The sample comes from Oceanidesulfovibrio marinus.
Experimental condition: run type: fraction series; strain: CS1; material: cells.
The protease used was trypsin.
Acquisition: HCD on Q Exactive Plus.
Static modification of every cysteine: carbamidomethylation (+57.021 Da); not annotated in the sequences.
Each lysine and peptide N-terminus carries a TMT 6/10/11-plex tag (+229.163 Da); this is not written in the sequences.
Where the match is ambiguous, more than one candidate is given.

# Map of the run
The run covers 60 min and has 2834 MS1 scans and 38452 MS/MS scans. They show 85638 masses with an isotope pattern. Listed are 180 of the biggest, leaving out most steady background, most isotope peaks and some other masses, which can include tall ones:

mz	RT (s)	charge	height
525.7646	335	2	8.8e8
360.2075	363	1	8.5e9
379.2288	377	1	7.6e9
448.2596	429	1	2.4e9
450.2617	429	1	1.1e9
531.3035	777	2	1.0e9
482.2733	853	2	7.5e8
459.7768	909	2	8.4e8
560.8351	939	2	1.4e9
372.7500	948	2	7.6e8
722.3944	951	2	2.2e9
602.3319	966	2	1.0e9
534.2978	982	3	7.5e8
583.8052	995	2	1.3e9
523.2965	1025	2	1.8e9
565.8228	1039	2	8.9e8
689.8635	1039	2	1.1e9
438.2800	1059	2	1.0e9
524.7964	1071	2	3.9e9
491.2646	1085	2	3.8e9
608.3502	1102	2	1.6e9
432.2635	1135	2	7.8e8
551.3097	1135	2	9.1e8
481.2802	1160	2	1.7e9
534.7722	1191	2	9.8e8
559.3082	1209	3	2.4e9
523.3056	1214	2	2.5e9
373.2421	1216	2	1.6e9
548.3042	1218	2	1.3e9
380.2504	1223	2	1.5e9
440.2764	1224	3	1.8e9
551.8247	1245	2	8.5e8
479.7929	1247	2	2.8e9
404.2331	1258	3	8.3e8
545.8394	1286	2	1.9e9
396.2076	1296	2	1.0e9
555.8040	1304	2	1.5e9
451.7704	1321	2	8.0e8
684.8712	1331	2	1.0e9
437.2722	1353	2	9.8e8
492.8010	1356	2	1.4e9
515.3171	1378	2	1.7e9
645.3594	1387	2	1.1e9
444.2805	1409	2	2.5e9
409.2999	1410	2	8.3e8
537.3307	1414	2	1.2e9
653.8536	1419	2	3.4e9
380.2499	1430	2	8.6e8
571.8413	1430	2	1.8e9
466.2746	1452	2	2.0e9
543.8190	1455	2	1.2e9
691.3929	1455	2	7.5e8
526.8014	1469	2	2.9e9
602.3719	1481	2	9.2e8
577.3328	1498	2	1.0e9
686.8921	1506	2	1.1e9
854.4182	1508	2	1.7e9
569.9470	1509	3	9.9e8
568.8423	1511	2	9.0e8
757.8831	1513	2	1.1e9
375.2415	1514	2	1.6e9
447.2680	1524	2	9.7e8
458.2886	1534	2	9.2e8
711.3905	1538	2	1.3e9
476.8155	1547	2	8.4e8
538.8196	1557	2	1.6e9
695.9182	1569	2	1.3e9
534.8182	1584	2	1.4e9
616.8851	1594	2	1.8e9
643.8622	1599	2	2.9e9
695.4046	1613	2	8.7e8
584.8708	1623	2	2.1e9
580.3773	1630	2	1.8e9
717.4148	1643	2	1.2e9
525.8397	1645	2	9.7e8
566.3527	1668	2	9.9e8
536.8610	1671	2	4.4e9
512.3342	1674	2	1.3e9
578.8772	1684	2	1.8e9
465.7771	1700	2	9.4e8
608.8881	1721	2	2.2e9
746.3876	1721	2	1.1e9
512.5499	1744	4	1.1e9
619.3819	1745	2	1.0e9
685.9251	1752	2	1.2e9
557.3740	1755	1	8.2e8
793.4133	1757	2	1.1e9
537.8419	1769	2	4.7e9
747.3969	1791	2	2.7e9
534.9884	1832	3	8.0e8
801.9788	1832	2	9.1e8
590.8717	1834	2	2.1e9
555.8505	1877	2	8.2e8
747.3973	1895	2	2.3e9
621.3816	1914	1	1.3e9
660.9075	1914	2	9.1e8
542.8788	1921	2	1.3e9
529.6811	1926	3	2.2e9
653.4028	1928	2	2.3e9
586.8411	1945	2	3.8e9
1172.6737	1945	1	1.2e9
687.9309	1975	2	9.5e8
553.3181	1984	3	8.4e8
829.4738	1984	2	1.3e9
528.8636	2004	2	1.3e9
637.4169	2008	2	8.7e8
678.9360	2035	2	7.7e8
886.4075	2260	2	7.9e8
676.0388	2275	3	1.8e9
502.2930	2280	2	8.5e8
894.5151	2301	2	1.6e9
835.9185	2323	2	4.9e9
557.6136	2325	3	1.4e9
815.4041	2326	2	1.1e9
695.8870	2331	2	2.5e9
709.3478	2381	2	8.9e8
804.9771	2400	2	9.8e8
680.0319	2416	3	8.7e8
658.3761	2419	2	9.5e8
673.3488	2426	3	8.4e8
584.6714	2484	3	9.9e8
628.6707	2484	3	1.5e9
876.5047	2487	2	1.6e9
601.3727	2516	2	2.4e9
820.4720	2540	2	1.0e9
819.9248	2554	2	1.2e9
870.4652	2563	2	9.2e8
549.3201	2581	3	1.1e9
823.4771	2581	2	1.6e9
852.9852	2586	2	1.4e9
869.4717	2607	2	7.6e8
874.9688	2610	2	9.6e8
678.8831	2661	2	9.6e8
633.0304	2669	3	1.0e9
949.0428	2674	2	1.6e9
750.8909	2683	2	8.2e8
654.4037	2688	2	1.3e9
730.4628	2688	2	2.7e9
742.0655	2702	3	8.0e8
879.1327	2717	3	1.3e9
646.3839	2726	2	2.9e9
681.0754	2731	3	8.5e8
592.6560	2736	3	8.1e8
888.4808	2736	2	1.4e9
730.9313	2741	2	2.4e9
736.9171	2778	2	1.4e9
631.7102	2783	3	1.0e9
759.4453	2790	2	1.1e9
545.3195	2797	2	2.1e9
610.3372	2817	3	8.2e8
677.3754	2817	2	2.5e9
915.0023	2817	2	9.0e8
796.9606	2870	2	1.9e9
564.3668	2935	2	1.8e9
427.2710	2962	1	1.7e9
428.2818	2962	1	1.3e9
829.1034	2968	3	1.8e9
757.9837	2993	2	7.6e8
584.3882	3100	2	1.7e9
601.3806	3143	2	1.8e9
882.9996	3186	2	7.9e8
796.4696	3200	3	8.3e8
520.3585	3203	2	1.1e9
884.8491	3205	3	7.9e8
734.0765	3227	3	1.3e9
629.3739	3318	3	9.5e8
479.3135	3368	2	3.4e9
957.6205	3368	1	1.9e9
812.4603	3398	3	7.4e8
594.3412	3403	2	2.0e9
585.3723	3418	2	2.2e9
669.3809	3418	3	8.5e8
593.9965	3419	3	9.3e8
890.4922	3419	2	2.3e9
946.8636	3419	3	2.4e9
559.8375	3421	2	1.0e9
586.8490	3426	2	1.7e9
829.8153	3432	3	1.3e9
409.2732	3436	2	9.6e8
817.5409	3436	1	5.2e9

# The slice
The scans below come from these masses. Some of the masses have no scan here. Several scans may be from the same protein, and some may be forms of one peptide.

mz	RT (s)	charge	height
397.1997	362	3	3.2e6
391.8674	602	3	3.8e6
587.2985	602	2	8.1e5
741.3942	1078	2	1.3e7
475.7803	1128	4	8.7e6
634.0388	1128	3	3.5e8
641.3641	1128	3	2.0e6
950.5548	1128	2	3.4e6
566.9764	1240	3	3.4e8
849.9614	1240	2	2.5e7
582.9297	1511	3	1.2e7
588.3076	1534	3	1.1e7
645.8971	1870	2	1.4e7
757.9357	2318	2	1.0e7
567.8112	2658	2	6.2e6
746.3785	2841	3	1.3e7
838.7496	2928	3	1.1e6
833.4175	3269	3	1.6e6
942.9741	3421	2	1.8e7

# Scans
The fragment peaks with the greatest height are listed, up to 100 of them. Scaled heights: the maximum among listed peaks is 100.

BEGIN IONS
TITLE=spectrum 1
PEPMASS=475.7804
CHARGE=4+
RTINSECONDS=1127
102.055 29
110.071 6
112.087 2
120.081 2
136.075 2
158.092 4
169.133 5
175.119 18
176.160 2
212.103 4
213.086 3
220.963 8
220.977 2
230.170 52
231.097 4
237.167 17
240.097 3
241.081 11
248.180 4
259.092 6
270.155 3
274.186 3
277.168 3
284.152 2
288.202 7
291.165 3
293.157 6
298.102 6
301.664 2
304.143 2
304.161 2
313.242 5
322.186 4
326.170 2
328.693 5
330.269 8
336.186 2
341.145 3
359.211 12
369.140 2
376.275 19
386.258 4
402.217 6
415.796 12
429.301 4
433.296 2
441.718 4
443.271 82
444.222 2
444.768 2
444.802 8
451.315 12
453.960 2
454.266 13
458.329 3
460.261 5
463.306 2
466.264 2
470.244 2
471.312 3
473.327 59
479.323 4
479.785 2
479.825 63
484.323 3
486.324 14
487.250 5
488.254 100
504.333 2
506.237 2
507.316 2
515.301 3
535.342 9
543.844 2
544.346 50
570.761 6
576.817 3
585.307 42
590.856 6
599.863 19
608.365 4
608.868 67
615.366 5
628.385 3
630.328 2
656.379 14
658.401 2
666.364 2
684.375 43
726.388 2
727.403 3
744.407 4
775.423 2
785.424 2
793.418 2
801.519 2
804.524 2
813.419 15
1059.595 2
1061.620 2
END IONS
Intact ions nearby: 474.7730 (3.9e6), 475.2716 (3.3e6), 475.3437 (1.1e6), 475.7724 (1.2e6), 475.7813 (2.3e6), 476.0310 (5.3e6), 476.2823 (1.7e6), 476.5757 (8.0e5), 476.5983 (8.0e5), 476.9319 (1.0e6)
Best match: EEPVEEGAKPK [firm, 99%]
Explained peaks:
102.055 E immonium
230.170 intact tag
231.097 int. EE-CO
237.167 y2^2+
241.081 int. EE-H2O
259.092 int. EE
326.170 int. EPV
359.211 b1
376.275 y1
415.796 y3^2+
429.301 int. AK
451.315 y4^2+
460.261 a2
470.244 b2-H2O
471.312 y5-NH3^2+
473.327 y2
479.825 y5^2+
486.324 int. GAK
488.254 b2
535.342 y6-H2O^2+
544.346 y6^2+
585.307 b3
599.863 y7-H2O^2+
608.868 y7^2+
615.366 int. EGAK
656.379 a4
658.401 y8^2+
666.364 b4-H2O
684.375 b4
785.424 a5
813.419 b5

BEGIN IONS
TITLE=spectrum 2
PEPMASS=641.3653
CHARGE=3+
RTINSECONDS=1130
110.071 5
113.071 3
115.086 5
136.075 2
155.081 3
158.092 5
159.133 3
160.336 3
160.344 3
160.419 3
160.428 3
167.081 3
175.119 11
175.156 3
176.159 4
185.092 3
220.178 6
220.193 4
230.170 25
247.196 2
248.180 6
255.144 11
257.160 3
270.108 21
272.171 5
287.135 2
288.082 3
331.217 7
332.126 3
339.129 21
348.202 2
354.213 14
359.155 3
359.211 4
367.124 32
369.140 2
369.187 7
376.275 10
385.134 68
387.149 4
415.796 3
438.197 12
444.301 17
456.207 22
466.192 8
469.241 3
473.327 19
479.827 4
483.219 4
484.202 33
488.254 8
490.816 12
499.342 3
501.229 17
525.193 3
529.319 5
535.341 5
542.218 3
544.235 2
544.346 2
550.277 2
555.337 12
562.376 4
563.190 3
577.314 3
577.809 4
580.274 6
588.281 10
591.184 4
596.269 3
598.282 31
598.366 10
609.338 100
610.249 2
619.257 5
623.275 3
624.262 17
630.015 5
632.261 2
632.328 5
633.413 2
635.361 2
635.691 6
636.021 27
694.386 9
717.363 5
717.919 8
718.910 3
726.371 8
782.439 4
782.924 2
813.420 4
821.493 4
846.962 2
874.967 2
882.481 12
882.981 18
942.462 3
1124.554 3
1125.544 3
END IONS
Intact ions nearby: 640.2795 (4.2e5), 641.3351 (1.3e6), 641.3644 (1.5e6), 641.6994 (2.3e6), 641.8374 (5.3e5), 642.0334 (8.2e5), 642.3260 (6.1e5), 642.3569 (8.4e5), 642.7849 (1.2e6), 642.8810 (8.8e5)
Best match: EEPVEEGAKPK plus a sodium ion in place of a proton (+21.982 Da), site not determined [tentative, 40%]
Explained peaks:
230.170 intact tag
331.217 a1
359.211 b1
376.275 y1
415.796 y3^2+
473.327 y2
479.827 y5^2+
488.254 b2
555.337 y6^2+
635.361 parent-H2O^3+
635.691 parent-NH3^3+
717.919 y9^2+
782.439 y10^2+
813.420 b5

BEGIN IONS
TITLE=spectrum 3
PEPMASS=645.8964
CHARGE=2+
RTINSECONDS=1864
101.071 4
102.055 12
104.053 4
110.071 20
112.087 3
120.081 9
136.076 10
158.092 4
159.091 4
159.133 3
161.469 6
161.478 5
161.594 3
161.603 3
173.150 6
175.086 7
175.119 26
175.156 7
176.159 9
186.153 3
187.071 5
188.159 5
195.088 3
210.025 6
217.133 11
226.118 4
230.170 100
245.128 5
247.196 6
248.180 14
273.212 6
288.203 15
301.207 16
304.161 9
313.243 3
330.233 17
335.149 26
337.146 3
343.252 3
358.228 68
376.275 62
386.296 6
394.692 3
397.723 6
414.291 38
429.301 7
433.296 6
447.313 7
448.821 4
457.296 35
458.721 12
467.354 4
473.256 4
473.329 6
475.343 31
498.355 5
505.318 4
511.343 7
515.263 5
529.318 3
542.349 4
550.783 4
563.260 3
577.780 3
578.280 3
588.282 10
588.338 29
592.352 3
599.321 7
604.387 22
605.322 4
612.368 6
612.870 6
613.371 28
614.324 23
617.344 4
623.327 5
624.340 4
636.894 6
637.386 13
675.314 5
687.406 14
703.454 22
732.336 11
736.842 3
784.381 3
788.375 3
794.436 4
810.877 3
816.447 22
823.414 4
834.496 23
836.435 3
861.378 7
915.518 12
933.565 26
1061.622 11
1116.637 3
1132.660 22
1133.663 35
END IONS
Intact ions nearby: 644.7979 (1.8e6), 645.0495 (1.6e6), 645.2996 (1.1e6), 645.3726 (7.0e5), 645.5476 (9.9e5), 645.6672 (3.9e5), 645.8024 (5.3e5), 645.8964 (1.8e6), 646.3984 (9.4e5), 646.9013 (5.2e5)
Best match: QVMVEVK [firm, 99%]
Explained peaks:
101.071 Q immonium
102.055 E immonium
104.053 M immonium
230.170 intact tag
330.233 a1
358.228 b1
376.275 y1
429.301 a2
457.296 b2
475.343 y2
588.338 b3
604.387 y3
636.894 parent-H2O^2+
637.386 parent-NH3^2+
687.406 b4
703.454 y4
816.447 b5
834.496 y5
915.518 b6
933.565 y6
Probably mixed in: QDDSGEPFTTDHGHFILDCR (4+, m/z 644.80): y1 175.119, y2 335.149, b2 473.256, y4 563.260, b3 588.282, b4 675.314, b5 732.336, y6 823.414, b6 861.378

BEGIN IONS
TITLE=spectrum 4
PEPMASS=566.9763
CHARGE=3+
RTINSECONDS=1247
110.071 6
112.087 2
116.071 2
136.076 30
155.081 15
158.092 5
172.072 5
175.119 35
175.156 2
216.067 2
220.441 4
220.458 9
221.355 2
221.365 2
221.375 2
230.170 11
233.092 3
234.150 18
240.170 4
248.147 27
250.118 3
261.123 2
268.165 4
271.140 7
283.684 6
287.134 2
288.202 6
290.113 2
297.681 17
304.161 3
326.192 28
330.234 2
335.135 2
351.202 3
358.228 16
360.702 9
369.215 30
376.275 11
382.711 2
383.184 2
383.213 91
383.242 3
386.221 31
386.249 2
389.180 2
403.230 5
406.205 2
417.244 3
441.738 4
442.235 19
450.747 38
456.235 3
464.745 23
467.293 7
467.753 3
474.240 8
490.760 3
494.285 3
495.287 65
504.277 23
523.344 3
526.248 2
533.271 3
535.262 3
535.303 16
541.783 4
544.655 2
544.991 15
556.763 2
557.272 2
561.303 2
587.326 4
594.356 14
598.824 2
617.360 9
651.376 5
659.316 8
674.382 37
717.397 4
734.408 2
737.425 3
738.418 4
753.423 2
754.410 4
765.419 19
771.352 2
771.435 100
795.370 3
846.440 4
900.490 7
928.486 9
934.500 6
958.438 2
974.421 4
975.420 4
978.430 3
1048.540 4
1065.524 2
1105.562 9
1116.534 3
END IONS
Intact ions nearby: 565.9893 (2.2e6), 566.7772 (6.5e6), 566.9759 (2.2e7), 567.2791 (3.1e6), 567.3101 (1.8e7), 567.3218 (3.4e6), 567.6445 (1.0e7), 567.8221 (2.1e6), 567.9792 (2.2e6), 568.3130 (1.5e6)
Best match: QHVGNYPGITVER [firm, 99%]
Explained peaks:
110.071 H immonium
112.087 R-NH3 immonium
136.076 Y immonium
155.081 int. PG
158.092 y1-NH3
172.072 int. GN
175.119 y1
230.170 intact tag
248.147 b2^2+
261.123 int. YP
268.165 int. PGI
271.140 int. VGN
287.134 y2-NH3
297.681 b3^2+
304.161 y2
326.192 b4^2+
330.234 a1
335.135 int. GNY
358.228 b1
369.215 int. PGIT
383.213 b5^2+
386.221 y7^2+
403.230 y3
456.235 b6-NH3^2+
464.745 b6^2+
467.293 a2
467.753 y8^2+
495.287 b2
504.277 y4
533.271 b8-NH3^2+
541.783 b8^2+
561.303 parent-NH3^3+
594.356 b3
617.360 y5
651.376 b4
674.382 y6
737.425 a5
753.423 y7-H2O
754.410 y7-NH3
765.419 b5
771.435 y7
900.490 a6
928.486 b6
934.500 y8
1048.540 y9
1065.524 b8-NH3
1105.562 y10

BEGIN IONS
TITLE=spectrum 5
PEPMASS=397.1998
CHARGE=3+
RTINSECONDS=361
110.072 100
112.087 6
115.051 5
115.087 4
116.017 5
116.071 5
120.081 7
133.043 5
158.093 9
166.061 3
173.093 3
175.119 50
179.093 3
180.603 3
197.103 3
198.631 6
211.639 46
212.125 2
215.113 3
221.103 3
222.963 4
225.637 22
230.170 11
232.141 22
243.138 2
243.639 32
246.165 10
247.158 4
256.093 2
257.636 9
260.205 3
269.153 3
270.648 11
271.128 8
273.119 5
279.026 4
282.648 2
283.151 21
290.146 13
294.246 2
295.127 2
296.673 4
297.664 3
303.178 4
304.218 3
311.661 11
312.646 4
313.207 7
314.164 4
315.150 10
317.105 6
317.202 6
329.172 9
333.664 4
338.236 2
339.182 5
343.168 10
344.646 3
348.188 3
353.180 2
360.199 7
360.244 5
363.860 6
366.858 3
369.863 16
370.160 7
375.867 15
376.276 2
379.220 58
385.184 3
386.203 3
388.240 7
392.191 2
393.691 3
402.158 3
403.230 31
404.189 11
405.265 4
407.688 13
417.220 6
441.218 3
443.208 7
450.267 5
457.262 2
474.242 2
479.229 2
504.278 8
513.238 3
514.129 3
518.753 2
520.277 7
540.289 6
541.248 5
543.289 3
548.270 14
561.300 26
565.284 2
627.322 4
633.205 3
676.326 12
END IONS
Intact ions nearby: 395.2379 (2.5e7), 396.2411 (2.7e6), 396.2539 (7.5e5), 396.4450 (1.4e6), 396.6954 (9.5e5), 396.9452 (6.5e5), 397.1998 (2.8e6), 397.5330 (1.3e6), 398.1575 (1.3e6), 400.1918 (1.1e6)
Best match: M(+15.99)HDGTLDR [firm, 98%]
Explained peaks:
110.072 H immonium
112.087 R-NH3 immonium
158.093 y1-NH3
175.119 y1
230.170 intact tag
243.639 y4-H2O^2+
257.636 b2^2+
273.119 y2-NH3
290.146 y2
315.150 b3^2+
375.867 parent-CH4SO^3+
386.203 y3-NH3
403.230 y3
450.267 b2-CH4SO
504.278 y4
543.289 y5-H2O
561.300 y5
676.326 y6

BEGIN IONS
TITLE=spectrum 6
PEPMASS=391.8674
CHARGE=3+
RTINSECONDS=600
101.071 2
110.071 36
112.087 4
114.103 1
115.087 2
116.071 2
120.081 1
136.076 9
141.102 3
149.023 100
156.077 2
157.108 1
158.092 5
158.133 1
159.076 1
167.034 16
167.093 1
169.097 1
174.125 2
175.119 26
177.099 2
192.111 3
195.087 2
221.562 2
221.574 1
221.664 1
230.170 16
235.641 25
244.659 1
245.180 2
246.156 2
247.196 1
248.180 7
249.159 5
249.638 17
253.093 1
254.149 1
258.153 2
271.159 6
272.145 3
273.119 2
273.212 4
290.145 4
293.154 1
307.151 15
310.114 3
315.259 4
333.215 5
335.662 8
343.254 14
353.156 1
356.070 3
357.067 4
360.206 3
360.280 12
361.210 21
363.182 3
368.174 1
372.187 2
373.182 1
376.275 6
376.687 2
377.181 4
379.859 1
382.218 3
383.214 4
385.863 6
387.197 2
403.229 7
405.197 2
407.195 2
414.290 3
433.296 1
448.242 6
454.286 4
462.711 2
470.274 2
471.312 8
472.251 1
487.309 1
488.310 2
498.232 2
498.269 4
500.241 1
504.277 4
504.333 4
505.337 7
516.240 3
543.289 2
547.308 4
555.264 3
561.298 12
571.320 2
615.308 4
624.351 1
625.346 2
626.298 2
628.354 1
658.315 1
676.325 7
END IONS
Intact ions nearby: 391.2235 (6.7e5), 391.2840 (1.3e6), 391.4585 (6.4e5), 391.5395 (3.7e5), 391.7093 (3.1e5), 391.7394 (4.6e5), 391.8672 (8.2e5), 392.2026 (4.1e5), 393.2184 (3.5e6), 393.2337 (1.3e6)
Against scan 5, the neutral mass is about 16.00 Da lighter. Recurring here: that scan's y1, y2, y3, y4, y5 and y6. Shifted by that mass, divided by the ion's charge: that scan's b2^2+ to 249.638, b3^2+ to 307.151.
Best match: MHDGTLDR [firm, 99%]
Explained peaks:
110.071 H immonium
112.087 R-NH3 immonium
157.108 y1-H2O
158.092 y1-NH3
175.119 y1
230.170 intact tag
249.638 b2^2+
272.145 y5-H2O^2+
273.119 y2-NH3
290.145 y2
307.151 b3^2+
310.114 int. HDG
333.215 a1
335.662 b4^2+
361.210 b1
377.181 b5-H2O^2+
385.863 parent-H2O^3+
403.229 y3
407.195 y7^2+
470.274 a2
498.269 b2
500.241 b7^2+
504.277 y4
543.289 y5-H2O
561.298 y5
658.315 y6-H2O
676.325 y6

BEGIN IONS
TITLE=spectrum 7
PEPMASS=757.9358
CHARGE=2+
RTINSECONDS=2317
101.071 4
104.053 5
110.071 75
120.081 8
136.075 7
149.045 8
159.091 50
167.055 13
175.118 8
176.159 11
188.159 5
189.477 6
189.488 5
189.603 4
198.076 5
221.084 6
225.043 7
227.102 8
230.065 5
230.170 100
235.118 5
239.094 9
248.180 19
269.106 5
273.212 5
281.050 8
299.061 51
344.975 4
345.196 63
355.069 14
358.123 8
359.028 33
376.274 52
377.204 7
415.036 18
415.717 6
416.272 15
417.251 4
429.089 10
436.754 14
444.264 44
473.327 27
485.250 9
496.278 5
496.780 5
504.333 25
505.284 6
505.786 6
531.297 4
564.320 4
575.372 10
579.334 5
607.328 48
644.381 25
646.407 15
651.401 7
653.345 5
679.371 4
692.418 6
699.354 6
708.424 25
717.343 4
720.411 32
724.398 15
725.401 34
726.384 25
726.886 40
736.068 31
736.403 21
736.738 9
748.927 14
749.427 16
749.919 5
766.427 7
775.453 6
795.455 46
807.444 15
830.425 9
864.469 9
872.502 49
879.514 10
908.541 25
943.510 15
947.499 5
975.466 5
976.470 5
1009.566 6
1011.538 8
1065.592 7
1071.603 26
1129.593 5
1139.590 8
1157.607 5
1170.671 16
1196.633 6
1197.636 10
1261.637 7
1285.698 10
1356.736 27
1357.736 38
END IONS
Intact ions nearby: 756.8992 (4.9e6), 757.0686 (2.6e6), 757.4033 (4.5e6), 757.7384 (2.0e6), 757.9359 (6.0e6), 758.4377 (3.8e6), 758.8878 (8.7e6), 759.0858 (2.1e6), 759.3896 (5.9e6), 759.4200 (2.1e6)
Best match: DVYLSGFQK [firm, 99%]
Explained peaks:
101.071 Q immonium
120.081 F immonium
136.075 Y immonium
230.170 intact tag
345.196 b1
376.274 y1
416.272 a2
444.264 b2
504.333 y2
579.334 a3
607.328 b3
651.401 y3
692.418 a4
708.424 y4
720.411 b4
748.927 parent-H2O^2+
749.427 parent-H2O^2+ isotope
795.455 y5
807.444 b5
864.469 b6
908.541 y6
1011.538 b7
1071.603 y7
1139.590 b8
1170.671 y8
Probably mixed in: M(+15.99)PENILWMHPEAAQK (3+, m/z 757.07): y3 575.372, y4 646.407, b4 717.343, y5 775.453, b5 830.425, y6 872.502, b6 943.510, y7 1009.566, b7 1129.593

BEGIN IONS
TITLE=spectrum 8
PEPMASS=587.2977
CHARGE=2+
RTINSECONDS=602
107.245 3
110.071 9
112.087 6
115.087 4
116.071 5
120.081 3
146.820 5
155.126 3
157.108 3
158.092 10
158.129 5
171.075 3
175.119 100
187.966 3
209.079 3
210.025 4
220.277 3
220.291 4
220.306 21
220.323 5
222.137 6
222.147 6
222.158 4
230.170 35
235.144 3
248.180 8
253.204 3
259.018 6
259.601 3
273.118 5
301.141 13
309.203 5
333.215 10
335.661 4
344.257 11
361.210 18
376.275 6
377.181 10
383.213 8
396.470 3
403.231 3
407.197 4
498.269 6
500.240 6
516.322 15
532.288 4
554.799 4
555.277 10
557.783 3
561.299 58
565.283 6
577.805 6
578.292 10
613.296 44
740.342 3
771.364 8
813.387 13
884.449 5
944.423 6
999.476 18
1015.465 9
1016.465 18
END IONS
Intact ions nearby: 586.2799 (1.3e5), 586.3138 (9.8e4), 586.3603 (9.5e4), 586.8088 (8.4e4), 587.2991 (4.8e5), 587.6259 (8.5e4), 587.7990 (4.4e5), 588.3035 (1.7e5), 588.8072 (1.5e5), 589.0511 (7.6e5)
The same neutral mass as scan 6, in a different charge state and at about the same time. Shared peaks include that scan's b1, b2, b4^2+, b7^2+, y1, y3, y5 and y7^2+.
Best match: MHDGTLDR [firm, 99%]
Explained peaks:
110.071 H immonium
112.087 R-NH3 immonium
157.108 y1-H2O
158.092 y1-NH3
175.119 y1
230.170 intact tag
273.118 y2-NH3
333.215 a1
335.661 b4^2+
361.210 b1
377.181 b5-H2O^2+
403.231 y3
407.197 y7^2+
498.269 b2
500.240 b7^2+
561.299 y5
578.292 parent-H2O^2+
613.296 b3
771.364 b5
813.387 y7
884.449 b6
999.476 b7

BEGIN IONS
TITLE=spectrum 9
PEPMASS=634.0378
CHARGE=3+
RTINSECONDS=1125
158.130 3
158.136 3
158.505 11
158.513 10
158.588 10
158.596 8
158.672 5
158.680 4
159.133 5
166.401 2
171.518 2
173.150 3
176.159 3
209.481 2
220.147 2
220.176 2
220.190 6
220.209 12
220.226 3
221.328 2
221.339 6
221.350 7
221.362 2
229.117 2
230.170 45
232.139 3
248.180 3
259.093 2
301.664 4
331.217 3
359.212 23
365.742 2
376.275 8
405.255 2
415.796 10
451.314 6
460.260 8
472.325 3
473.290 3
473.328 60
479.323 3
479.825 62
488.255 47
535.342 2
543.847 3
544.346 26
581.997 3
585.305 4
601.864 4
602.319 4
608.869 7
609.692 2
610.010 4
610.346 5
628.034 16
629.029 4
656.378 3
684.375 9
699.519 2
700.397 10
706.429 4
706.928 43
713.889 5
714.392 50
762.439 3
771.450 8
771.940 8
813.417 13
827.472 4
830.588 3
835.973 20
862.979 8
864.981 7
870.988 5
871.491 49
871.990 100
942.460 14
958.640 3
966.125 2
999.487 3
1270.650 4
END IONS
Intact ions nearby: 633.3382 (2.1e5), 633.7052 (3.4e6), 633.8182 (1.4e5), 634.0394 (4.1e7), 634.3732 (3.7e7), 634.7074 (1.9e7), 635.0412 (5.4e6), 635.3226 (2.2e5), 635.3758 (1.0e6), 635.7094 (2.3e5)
The same neutral mass as scan 1, in a different charge state and at about the same time. The peaks in common include scan 1's b5, y1, y2, y3^2+, y4^2+, y5^2+, y6^2+ and y7^2+.
Best match: EEPVEEGAKPK [firm, 99%]
Explained peaks:
229.117 int. VE
230.170 intact tag
259.093 int. EE
331.217 a1
359.212 b1
376.275 y1
415.796 y3^2+
451.314 y4^2+
460.260 a2
473.328 y2
479.825 y5^2+
488.255 b2
535.342 y6-H2O^2+
544.346 y6^2+
585.305 b3
608.869 y7^2+
628.034 parent-H2O^3+
656.378 a4
684.375 b4
706.928 y9^2+
714.392 b9^2+
762.439 y10-H2O^2+
771.450 y10^2+
813.417 b5
830.588 y3
942.460 b6
958.640 y5
999.487 b7

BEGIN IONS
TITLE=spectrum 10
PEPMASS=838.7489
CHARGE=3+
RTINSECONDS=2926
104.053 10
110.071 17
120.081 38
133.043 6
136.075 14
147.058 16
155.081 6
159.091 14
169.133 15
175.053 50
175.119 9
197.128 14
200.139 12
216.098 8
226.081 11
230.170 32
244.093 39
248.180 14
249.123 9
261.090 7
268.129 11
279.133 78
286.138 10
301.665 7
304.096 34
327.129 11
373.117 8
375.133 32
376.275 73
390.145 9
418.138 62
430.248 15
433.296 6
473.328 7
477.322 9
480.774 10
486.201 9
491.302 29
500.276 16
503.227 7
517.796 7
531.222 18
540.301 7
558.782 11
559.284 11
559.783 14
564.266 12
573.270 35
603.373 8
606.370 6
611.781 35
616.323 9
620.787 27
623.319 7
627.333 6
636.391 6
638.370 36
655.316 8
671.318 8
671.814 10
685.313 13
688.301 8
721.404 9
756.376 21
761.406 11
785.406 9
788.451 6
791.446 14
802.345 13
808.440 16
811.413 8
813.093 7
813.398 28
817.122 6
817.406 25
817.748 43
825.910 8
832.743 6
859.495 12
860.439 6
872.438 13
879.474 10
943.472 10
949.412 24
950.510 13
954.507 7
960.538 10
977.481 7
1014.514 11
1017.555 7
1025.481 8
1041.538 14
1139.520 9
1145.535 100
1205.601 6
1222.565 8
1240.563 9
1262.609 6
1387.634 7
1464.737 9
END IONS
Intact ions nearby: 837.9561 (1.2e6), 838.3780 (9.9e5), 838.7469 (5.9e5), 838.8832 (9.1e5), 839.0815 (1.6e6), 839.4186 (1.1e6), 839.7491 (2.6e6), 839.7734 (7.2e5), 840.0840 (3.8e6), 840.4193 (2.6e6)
Best match: YFSEGPN(+0.98)NTFIAASM(+15.99)FDK [good, 90%]; else YFSEGPNN(+0.98)TFIAASM(+15.99)FDK [speculative, 10%]
The doubt is over which residue is modified.
Explained peaks under the best match:
104.053 M immonium
120.081 F immonium
136.075 Y immonium
230.170 intact tag
327.129 int. PN(+0.98)N
376.275 y1
491.302 y2
540.301 b2
627.333 b3
638.370 y3
721.404 y4-CH4SO
756.376 b4
785.406 y4
808.440 y5-CH4SO
813.398 b5
832.743 parent-H2O^3+
872.438 y5
879.474 y6-CH4SO
943.472 y6
950.510 y7-CH4SO
1014.514 y7
1025.481 b7
1139.520 b8
1222.565 b9-H2O
1240.563 b9
1387.634 b10

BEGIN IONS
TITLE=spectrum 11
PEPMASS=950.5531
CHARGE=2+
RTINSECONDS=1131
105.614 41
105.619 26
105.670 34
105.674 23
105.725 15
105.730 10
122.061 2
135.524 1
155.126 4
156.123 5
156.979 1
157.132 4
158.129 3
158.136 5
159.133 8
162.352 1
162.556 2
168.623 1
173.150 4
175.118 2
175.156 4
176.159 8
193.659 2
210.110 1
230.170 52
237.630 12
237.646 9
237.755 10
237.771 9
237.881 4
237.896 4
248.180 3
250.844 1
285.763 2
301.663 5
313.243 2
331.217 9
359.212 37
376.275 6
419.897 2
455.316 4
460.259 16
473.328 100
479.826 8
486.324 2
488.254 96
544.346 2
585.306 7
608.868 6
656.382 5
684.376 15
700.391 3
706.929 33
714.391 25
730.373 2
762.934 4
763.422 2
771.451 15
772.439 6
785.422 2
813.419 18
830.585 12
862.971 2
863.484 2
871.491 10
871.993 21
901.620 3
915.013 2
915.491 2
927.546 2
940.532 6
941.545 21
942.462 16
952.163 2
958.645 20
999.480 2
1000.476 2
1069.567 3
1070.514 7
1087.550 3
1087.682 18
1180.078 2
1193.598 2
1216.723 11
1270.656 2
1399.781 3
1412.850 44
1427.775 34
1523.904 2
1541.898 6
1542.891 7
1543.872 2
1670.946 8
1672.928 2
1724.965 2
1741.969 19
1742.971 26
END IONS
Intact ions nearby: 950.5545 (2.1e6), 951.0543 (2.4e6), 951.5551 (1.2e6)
Same neutral mass as scan 9, in a different charge state and at about the same time. Shared peaks include that scan's y2, y3, y5, y5^2+, y6^2+, y7^2+, y9^2+ and y10^2+.
Best match: EEPVEEGAKPK [firm, 99%]
Explained peaks:
230.170 intact tag
331.217 a1
359.212 b1
376.275 y1
455.316 y2-H2O
460.259 a2
473.328 y2
479.826 y5^2+
486.324 int. GAK
488.254 b2
544.346 y6^2+
585.306 b3
608.868 y7^2+
656.382 a4
684.376 b4
706.929 y9^2+
714.391 b9^2+
771.451 y10^2+
785.422 a5
813.419 b5
830.585 y3
901.620 y4
941.545 parent-H2O^2+
942.462 b6
958.645 y5
999.480 b7
1070.514 b8
1087.682 y6
1216.723 y7
1399.781 a9
1412.850 y9
1427.775 b9
1541.898 y10
1542.891 y10 isotope

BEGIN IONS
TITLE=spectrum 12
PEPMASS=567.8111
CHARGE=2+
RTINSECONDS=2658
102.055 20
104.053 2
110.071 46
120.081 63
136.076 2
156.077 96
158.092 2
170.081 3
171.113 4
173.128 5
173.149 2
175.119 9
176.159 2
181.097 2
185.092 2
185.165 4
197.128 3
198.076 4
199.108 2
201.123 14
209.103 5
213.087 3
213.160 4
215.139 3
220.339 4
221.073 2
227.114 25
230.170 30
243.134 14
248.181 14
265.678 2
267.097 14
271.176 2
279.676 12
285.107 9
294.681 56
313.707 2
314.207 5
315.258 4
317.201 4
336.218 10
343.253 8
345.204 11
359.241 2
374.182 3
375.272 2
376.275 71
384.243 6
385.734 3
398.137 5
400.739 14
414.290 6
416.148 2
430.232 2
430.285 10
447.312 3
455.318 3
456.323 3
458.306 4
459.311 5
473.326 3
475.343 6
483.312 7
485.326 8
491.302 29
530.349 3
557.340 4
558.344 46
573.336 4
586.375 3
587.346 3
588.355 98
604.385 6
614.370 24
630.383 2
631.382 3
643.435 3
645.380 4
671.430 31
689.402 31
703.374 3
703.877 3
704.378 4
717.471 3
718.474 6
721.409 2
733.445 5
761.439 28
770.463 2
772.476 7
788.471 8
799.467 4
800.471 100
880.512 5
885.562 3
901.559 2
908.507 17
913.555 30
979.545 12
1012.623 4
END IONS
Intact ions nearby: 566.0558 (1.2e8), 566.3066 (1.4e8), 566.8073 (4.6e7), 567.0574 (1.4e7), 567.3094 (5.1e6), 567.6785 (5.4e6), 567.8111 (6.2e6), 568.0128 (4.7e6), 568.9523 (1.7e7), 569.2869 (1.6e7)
Best match: LAAEFFAH [firm, 99%]
Explained peaks:
102.055 E immonium
110.071 H immonium
120.081 F immonium
156.077 y1
209.103 y2-H2O
227.114 y2
230.170 intact tag
315.258 a1
343.253 b1
374.182 y3
414.290 b2
485.326 b3
586.375 a4
614.370 b4
733.445 a5
761.439 b5
880.512 a6
908.507 b6
979.545 b7

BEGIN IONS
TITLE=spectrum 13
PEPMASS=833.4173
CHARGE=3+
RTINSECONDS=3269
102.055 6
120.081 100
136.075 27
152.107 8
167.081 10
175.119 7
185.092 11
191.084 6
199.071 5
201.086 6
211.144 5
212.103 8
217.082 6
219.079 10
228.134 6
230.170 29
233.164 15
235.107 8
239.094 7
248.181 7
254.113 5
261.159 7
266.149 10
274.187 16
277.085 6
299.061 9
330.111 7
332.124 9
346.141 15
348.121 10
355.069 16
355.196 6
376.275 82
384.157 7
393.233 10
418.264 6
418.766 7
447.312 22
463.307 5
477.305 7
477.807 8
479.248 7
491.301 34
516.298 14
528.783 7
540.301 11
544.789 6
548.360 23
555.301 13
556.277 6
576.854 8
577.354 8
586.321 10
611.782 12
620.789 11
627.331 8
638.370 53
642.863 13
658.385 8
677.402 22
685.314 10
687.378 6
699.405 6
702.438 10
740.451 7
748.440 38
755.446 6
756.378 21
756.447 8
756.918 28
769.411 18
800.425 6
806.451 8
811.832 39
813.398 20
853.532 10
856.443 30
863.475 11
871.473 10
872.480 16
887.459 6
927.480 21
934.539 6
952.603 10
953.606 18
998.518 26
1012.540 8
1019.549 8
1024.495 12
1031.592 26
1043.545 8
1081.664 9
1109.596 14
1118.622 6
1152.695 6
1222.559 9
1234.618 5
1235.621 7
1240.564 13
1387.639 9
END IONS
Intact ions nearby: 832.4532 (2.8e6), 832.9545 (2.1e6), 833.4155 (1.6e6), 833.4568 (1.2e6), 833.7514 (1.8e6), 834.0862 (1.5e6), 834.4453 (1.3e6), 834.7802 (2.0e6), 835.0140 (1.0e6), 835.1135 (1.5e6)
Compared with scan 10, this peptide measures about 15.99 Da lighter. Shared peaks include that scan's b3, b4, b5, b9, b10, y1, y2 and y3. Shifted by that mass: that scan's y4 to 769.411, y5 to 856.443, y6 to 927.480, y7 to 998.518.
Best match: YFSEGPNN(+0.98)TFIAASMFDK [good, 90%]; else YFSEGPN(+0.98)NTFIAASMFDK [speculative, 5%]
The doubt is over which residue is modified.
Explained peaks under the best match:
102.055 E immonium
120.081 F immonium
136.075 Y immonium
230.170 intact tag
376.275 y1
393.233 b1
491.301 y2
540.301 b2
627.331 b3
638.370 y3
756.378 b4
769.411 y4
813.398 b5
856.443 y5
927.480 y6
998.518 y7
1024.495 b7
1222.559 b9-H2O
1240.564 b9
1387.639 b10

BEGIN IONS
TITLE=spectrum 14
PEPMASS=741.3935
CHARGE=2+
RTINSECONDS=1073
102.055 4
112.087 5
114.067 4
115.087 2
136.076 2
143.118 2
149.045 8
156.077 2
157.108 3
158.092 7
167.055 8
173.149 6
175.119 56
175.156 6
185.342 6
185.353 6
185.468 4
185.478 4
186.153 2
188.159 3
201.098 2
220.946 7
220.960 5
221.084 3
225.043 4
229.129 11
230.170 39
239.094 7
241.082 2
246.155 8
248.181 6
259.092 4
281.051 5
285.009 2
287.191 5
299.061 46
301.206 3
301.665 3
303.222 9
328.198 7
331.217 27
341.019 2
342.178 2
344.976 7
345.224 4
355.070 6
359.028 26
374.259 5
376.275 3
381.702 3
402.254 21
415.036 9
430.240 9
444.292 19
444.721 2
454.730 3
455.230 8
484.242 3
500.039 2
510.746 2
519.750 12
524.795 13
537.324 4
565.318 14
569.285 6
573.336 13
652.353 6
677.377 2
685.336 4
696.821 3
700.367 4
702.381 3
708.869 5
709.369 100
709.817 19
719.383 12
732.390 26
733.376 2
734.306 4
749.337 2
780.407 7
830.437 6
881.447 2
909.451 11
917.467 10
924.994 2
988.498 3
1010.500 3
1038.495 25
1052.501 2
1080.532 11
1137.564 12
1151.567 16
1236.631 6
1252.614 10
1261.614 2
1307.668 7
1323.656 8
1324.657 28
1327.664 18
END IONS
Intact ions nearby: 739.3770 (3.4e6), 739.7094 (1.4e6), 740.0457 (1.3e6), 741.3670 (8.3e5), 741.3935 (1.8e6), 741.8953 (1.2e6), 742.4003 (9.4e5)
Best match: TAYSQEEVVAR [firm, 99%]
Explained peaks:
102.055 E immonium
112.087 R-NH3 immonium
136.076 Y immonium
157.108 y1-H2O
158.092 y1-NH3
175.119 y1
229.129 y2-NH3
230.170 intact tag
246.155 y2
303.222 a1
328.198 y3-NH3
331.217 b1
345.224 y3
374.259 a2
402.254 b2
444.292 y4
537.324 a3
565.318 b3
573.336 y5
652.353 b4
702.381 y6
732.390 parent-H2O^2+
780.407 b5
830.437 y7
909.451 b6
917.467 y8
1010.500 a7
1038.495 b7
1080.532 y9
1137.564 b8
1151.567 y10
1236.631 b9
1307.668 b10

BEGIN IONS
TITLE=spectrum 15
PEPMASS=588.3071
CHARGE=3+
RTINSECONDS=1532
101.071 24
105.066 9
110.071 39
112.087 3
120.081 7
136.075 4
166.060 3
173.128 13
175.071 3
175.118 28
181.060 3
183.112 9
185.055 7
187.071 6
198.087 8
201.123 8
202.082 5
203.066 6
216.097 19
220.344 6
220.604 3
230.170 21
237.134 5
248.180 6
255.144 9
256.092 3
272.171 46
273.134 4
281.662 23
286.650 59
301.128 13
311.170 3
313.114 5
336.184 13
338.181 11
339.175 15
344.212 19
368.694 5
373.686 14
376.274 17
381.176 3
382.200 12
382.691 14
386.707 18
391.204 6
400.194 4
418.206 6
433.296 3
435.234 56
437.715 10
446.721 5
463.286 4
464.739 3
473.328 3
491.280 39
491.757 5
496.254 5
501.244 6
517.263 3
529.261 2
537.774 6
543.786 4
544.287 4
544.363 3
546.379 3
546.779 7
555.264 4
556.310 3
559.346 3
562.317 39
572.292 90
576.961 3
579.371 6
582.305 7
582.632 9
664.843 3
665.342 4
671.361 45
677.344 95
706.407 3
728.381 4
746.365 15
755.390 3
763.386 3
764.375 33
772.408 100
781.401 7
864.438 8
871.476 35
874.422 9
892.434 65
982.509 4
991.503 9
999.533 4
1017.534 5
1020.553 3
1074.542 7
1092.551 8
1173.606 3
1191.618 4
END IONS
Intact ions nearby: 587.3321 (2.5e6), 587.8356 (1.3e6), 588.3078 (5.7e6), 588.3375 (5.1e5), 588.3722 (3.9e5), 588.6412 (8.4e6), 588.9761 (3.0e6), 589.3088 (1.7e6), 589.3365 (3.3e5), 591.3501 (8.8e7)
Best match: NFADSQVTVHYPR [firm, 99%]
Explained peaks:
101.071 Q immonium
110.071 H immonium
112.087 R-NH3 immonium
120.081 F immonium
136.075 Y immonium
173.128 int. VT-CO
175.071 int. DS-CO
175.118 y1
183.112 int. VT-H2O
185.055 int. DS-H2O
187.071 int. AD
198.087 int. SQ-H2O
201.123 int. VT
203.066 int. DS
216.097 int. SQ
230.170 intact tag
237.134 int. VH
255.144 y2-NH3
272.171 y2
273.134 int. HY-CO
286.650 y4^2+
301.128 int. HY
336.184 y5^2+
338.181 int. TVH
344.212 b1
386.707 y6^2+
400.194 int. VHY
418.206 y3-NH3
435.234 y3
463.286 a2
491.280 b2
491.757 y8-NH3^2+
501.244 int. TVHY
543.786 y9^2+
544.287 y9^2+ isotope
555.264 y4-NH3
562.317 b3
572.292 y4
582.305 parent-H2O^3+
582.632 parent-NH3^3+
664.843 b10^2+
665.342 b10^2+ isotope
671.361 y5
677.344 b4
764.375 b5
772.408 y6
864.438 a6
871.476 y7
874.422 b6-H2O
892.434 b6
982.509 y8-NH3
991.503 b7
999.533 y8
1074.542 b8-H2O
1092.551 b8
1173.606 b9-H2O
1191.618 b9

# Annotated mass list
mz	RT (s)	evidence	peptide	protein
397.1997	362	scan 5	M(+15.99)HDGTLDR	KAP NTPase domain-containing protein (A0ABX6NCH2)
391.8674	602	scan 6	MHDGTLDR	KAP NTPase domain-containing protein (A0ABX6NCH2)
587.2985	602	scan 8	MHDGTLDR	KAP NTPase domain-containing protein (A0ABX6NCH2)
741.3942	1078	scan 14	TAYSQEEVVAR	feoB
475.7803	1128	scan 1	EEPVEEGAKPK	4Fe-4S dicluster domain-containing protein (A0A6P1ZMU3)
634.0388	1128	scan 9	EEPVEEGAKPK	4Fe-4S dicluster domain-containing protein (A0A6P1ZMU3)
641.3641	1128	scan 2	EEPVEEGAKPK + a sodium ion in place of a proton (+21.982 Da) (site open) (only a guess)	4Fe-4S dicluster domain-containing protein (A0A6P1ZMU3), if the peptide is right
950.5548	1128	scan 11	EEPVEEGAKPK	4Fe-4S dicluster domain-containing protein (A0A6P1ZMU3)
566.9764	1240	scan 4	QHVGNYPGITVER	feoB
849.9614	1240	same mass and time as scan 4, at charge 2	QHVGNYPGITVER	feoB
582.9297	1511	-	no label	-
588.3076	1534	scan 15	NFADSQVTVHYPR	4Fe-4S dicluster domain-containing protein (A0A6P1ZMU3)
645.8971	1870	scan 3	QVMVEVK	KAP NTPase domain-containing protein (A0ABX6NCH2)
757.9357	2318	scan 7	DVYLSGFQK	4Fe-4S dicluster domain-containing protein (A0A6P1ZMU3)
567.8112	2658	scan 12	LAAEFFAH	KAP NTPase domain-containing protein (A0ABX6NCH2)
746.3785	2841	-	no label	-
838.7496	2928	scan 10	YFSEGPN(+0.98)NTFIAASM(+15.99)FDK (site uncertain)	Class I SAM-dependent methyltransferase (A0ABX6NEI6)
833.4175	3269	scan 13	YFSEGPNN(+0.98)TFIAASMFDK (site uncertain)	Class I SAM-dependent methyltransferase (A0ABX6NEI6)
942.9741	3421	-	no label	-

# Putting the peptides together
- Scans 1, 7, 9, 11 and 15: 3 peptides of 4Fe-4S dicluster domain-containing protein (DQK91_03465, A0A6P1ZMU3). These scans cover residues 42-54, 108-118 and 154-162 of its 198 residues. Scan 2 may belong here too.
- Scans 3, 5, 6, 8 and 12: 3 peptides of KAP NTPase domain-containing protein (E8L03_04875, A0ABX6NCH2). These scans cover residues 334-341, 508-515 and 587-593 of its 600 residues.
- Scans 4 and 14: 2 peptides of Ferrous iron transport protein B (feoB, A0ABX6NGD5). These scans cover residues 29-41 and 65-75 of its 731 residues.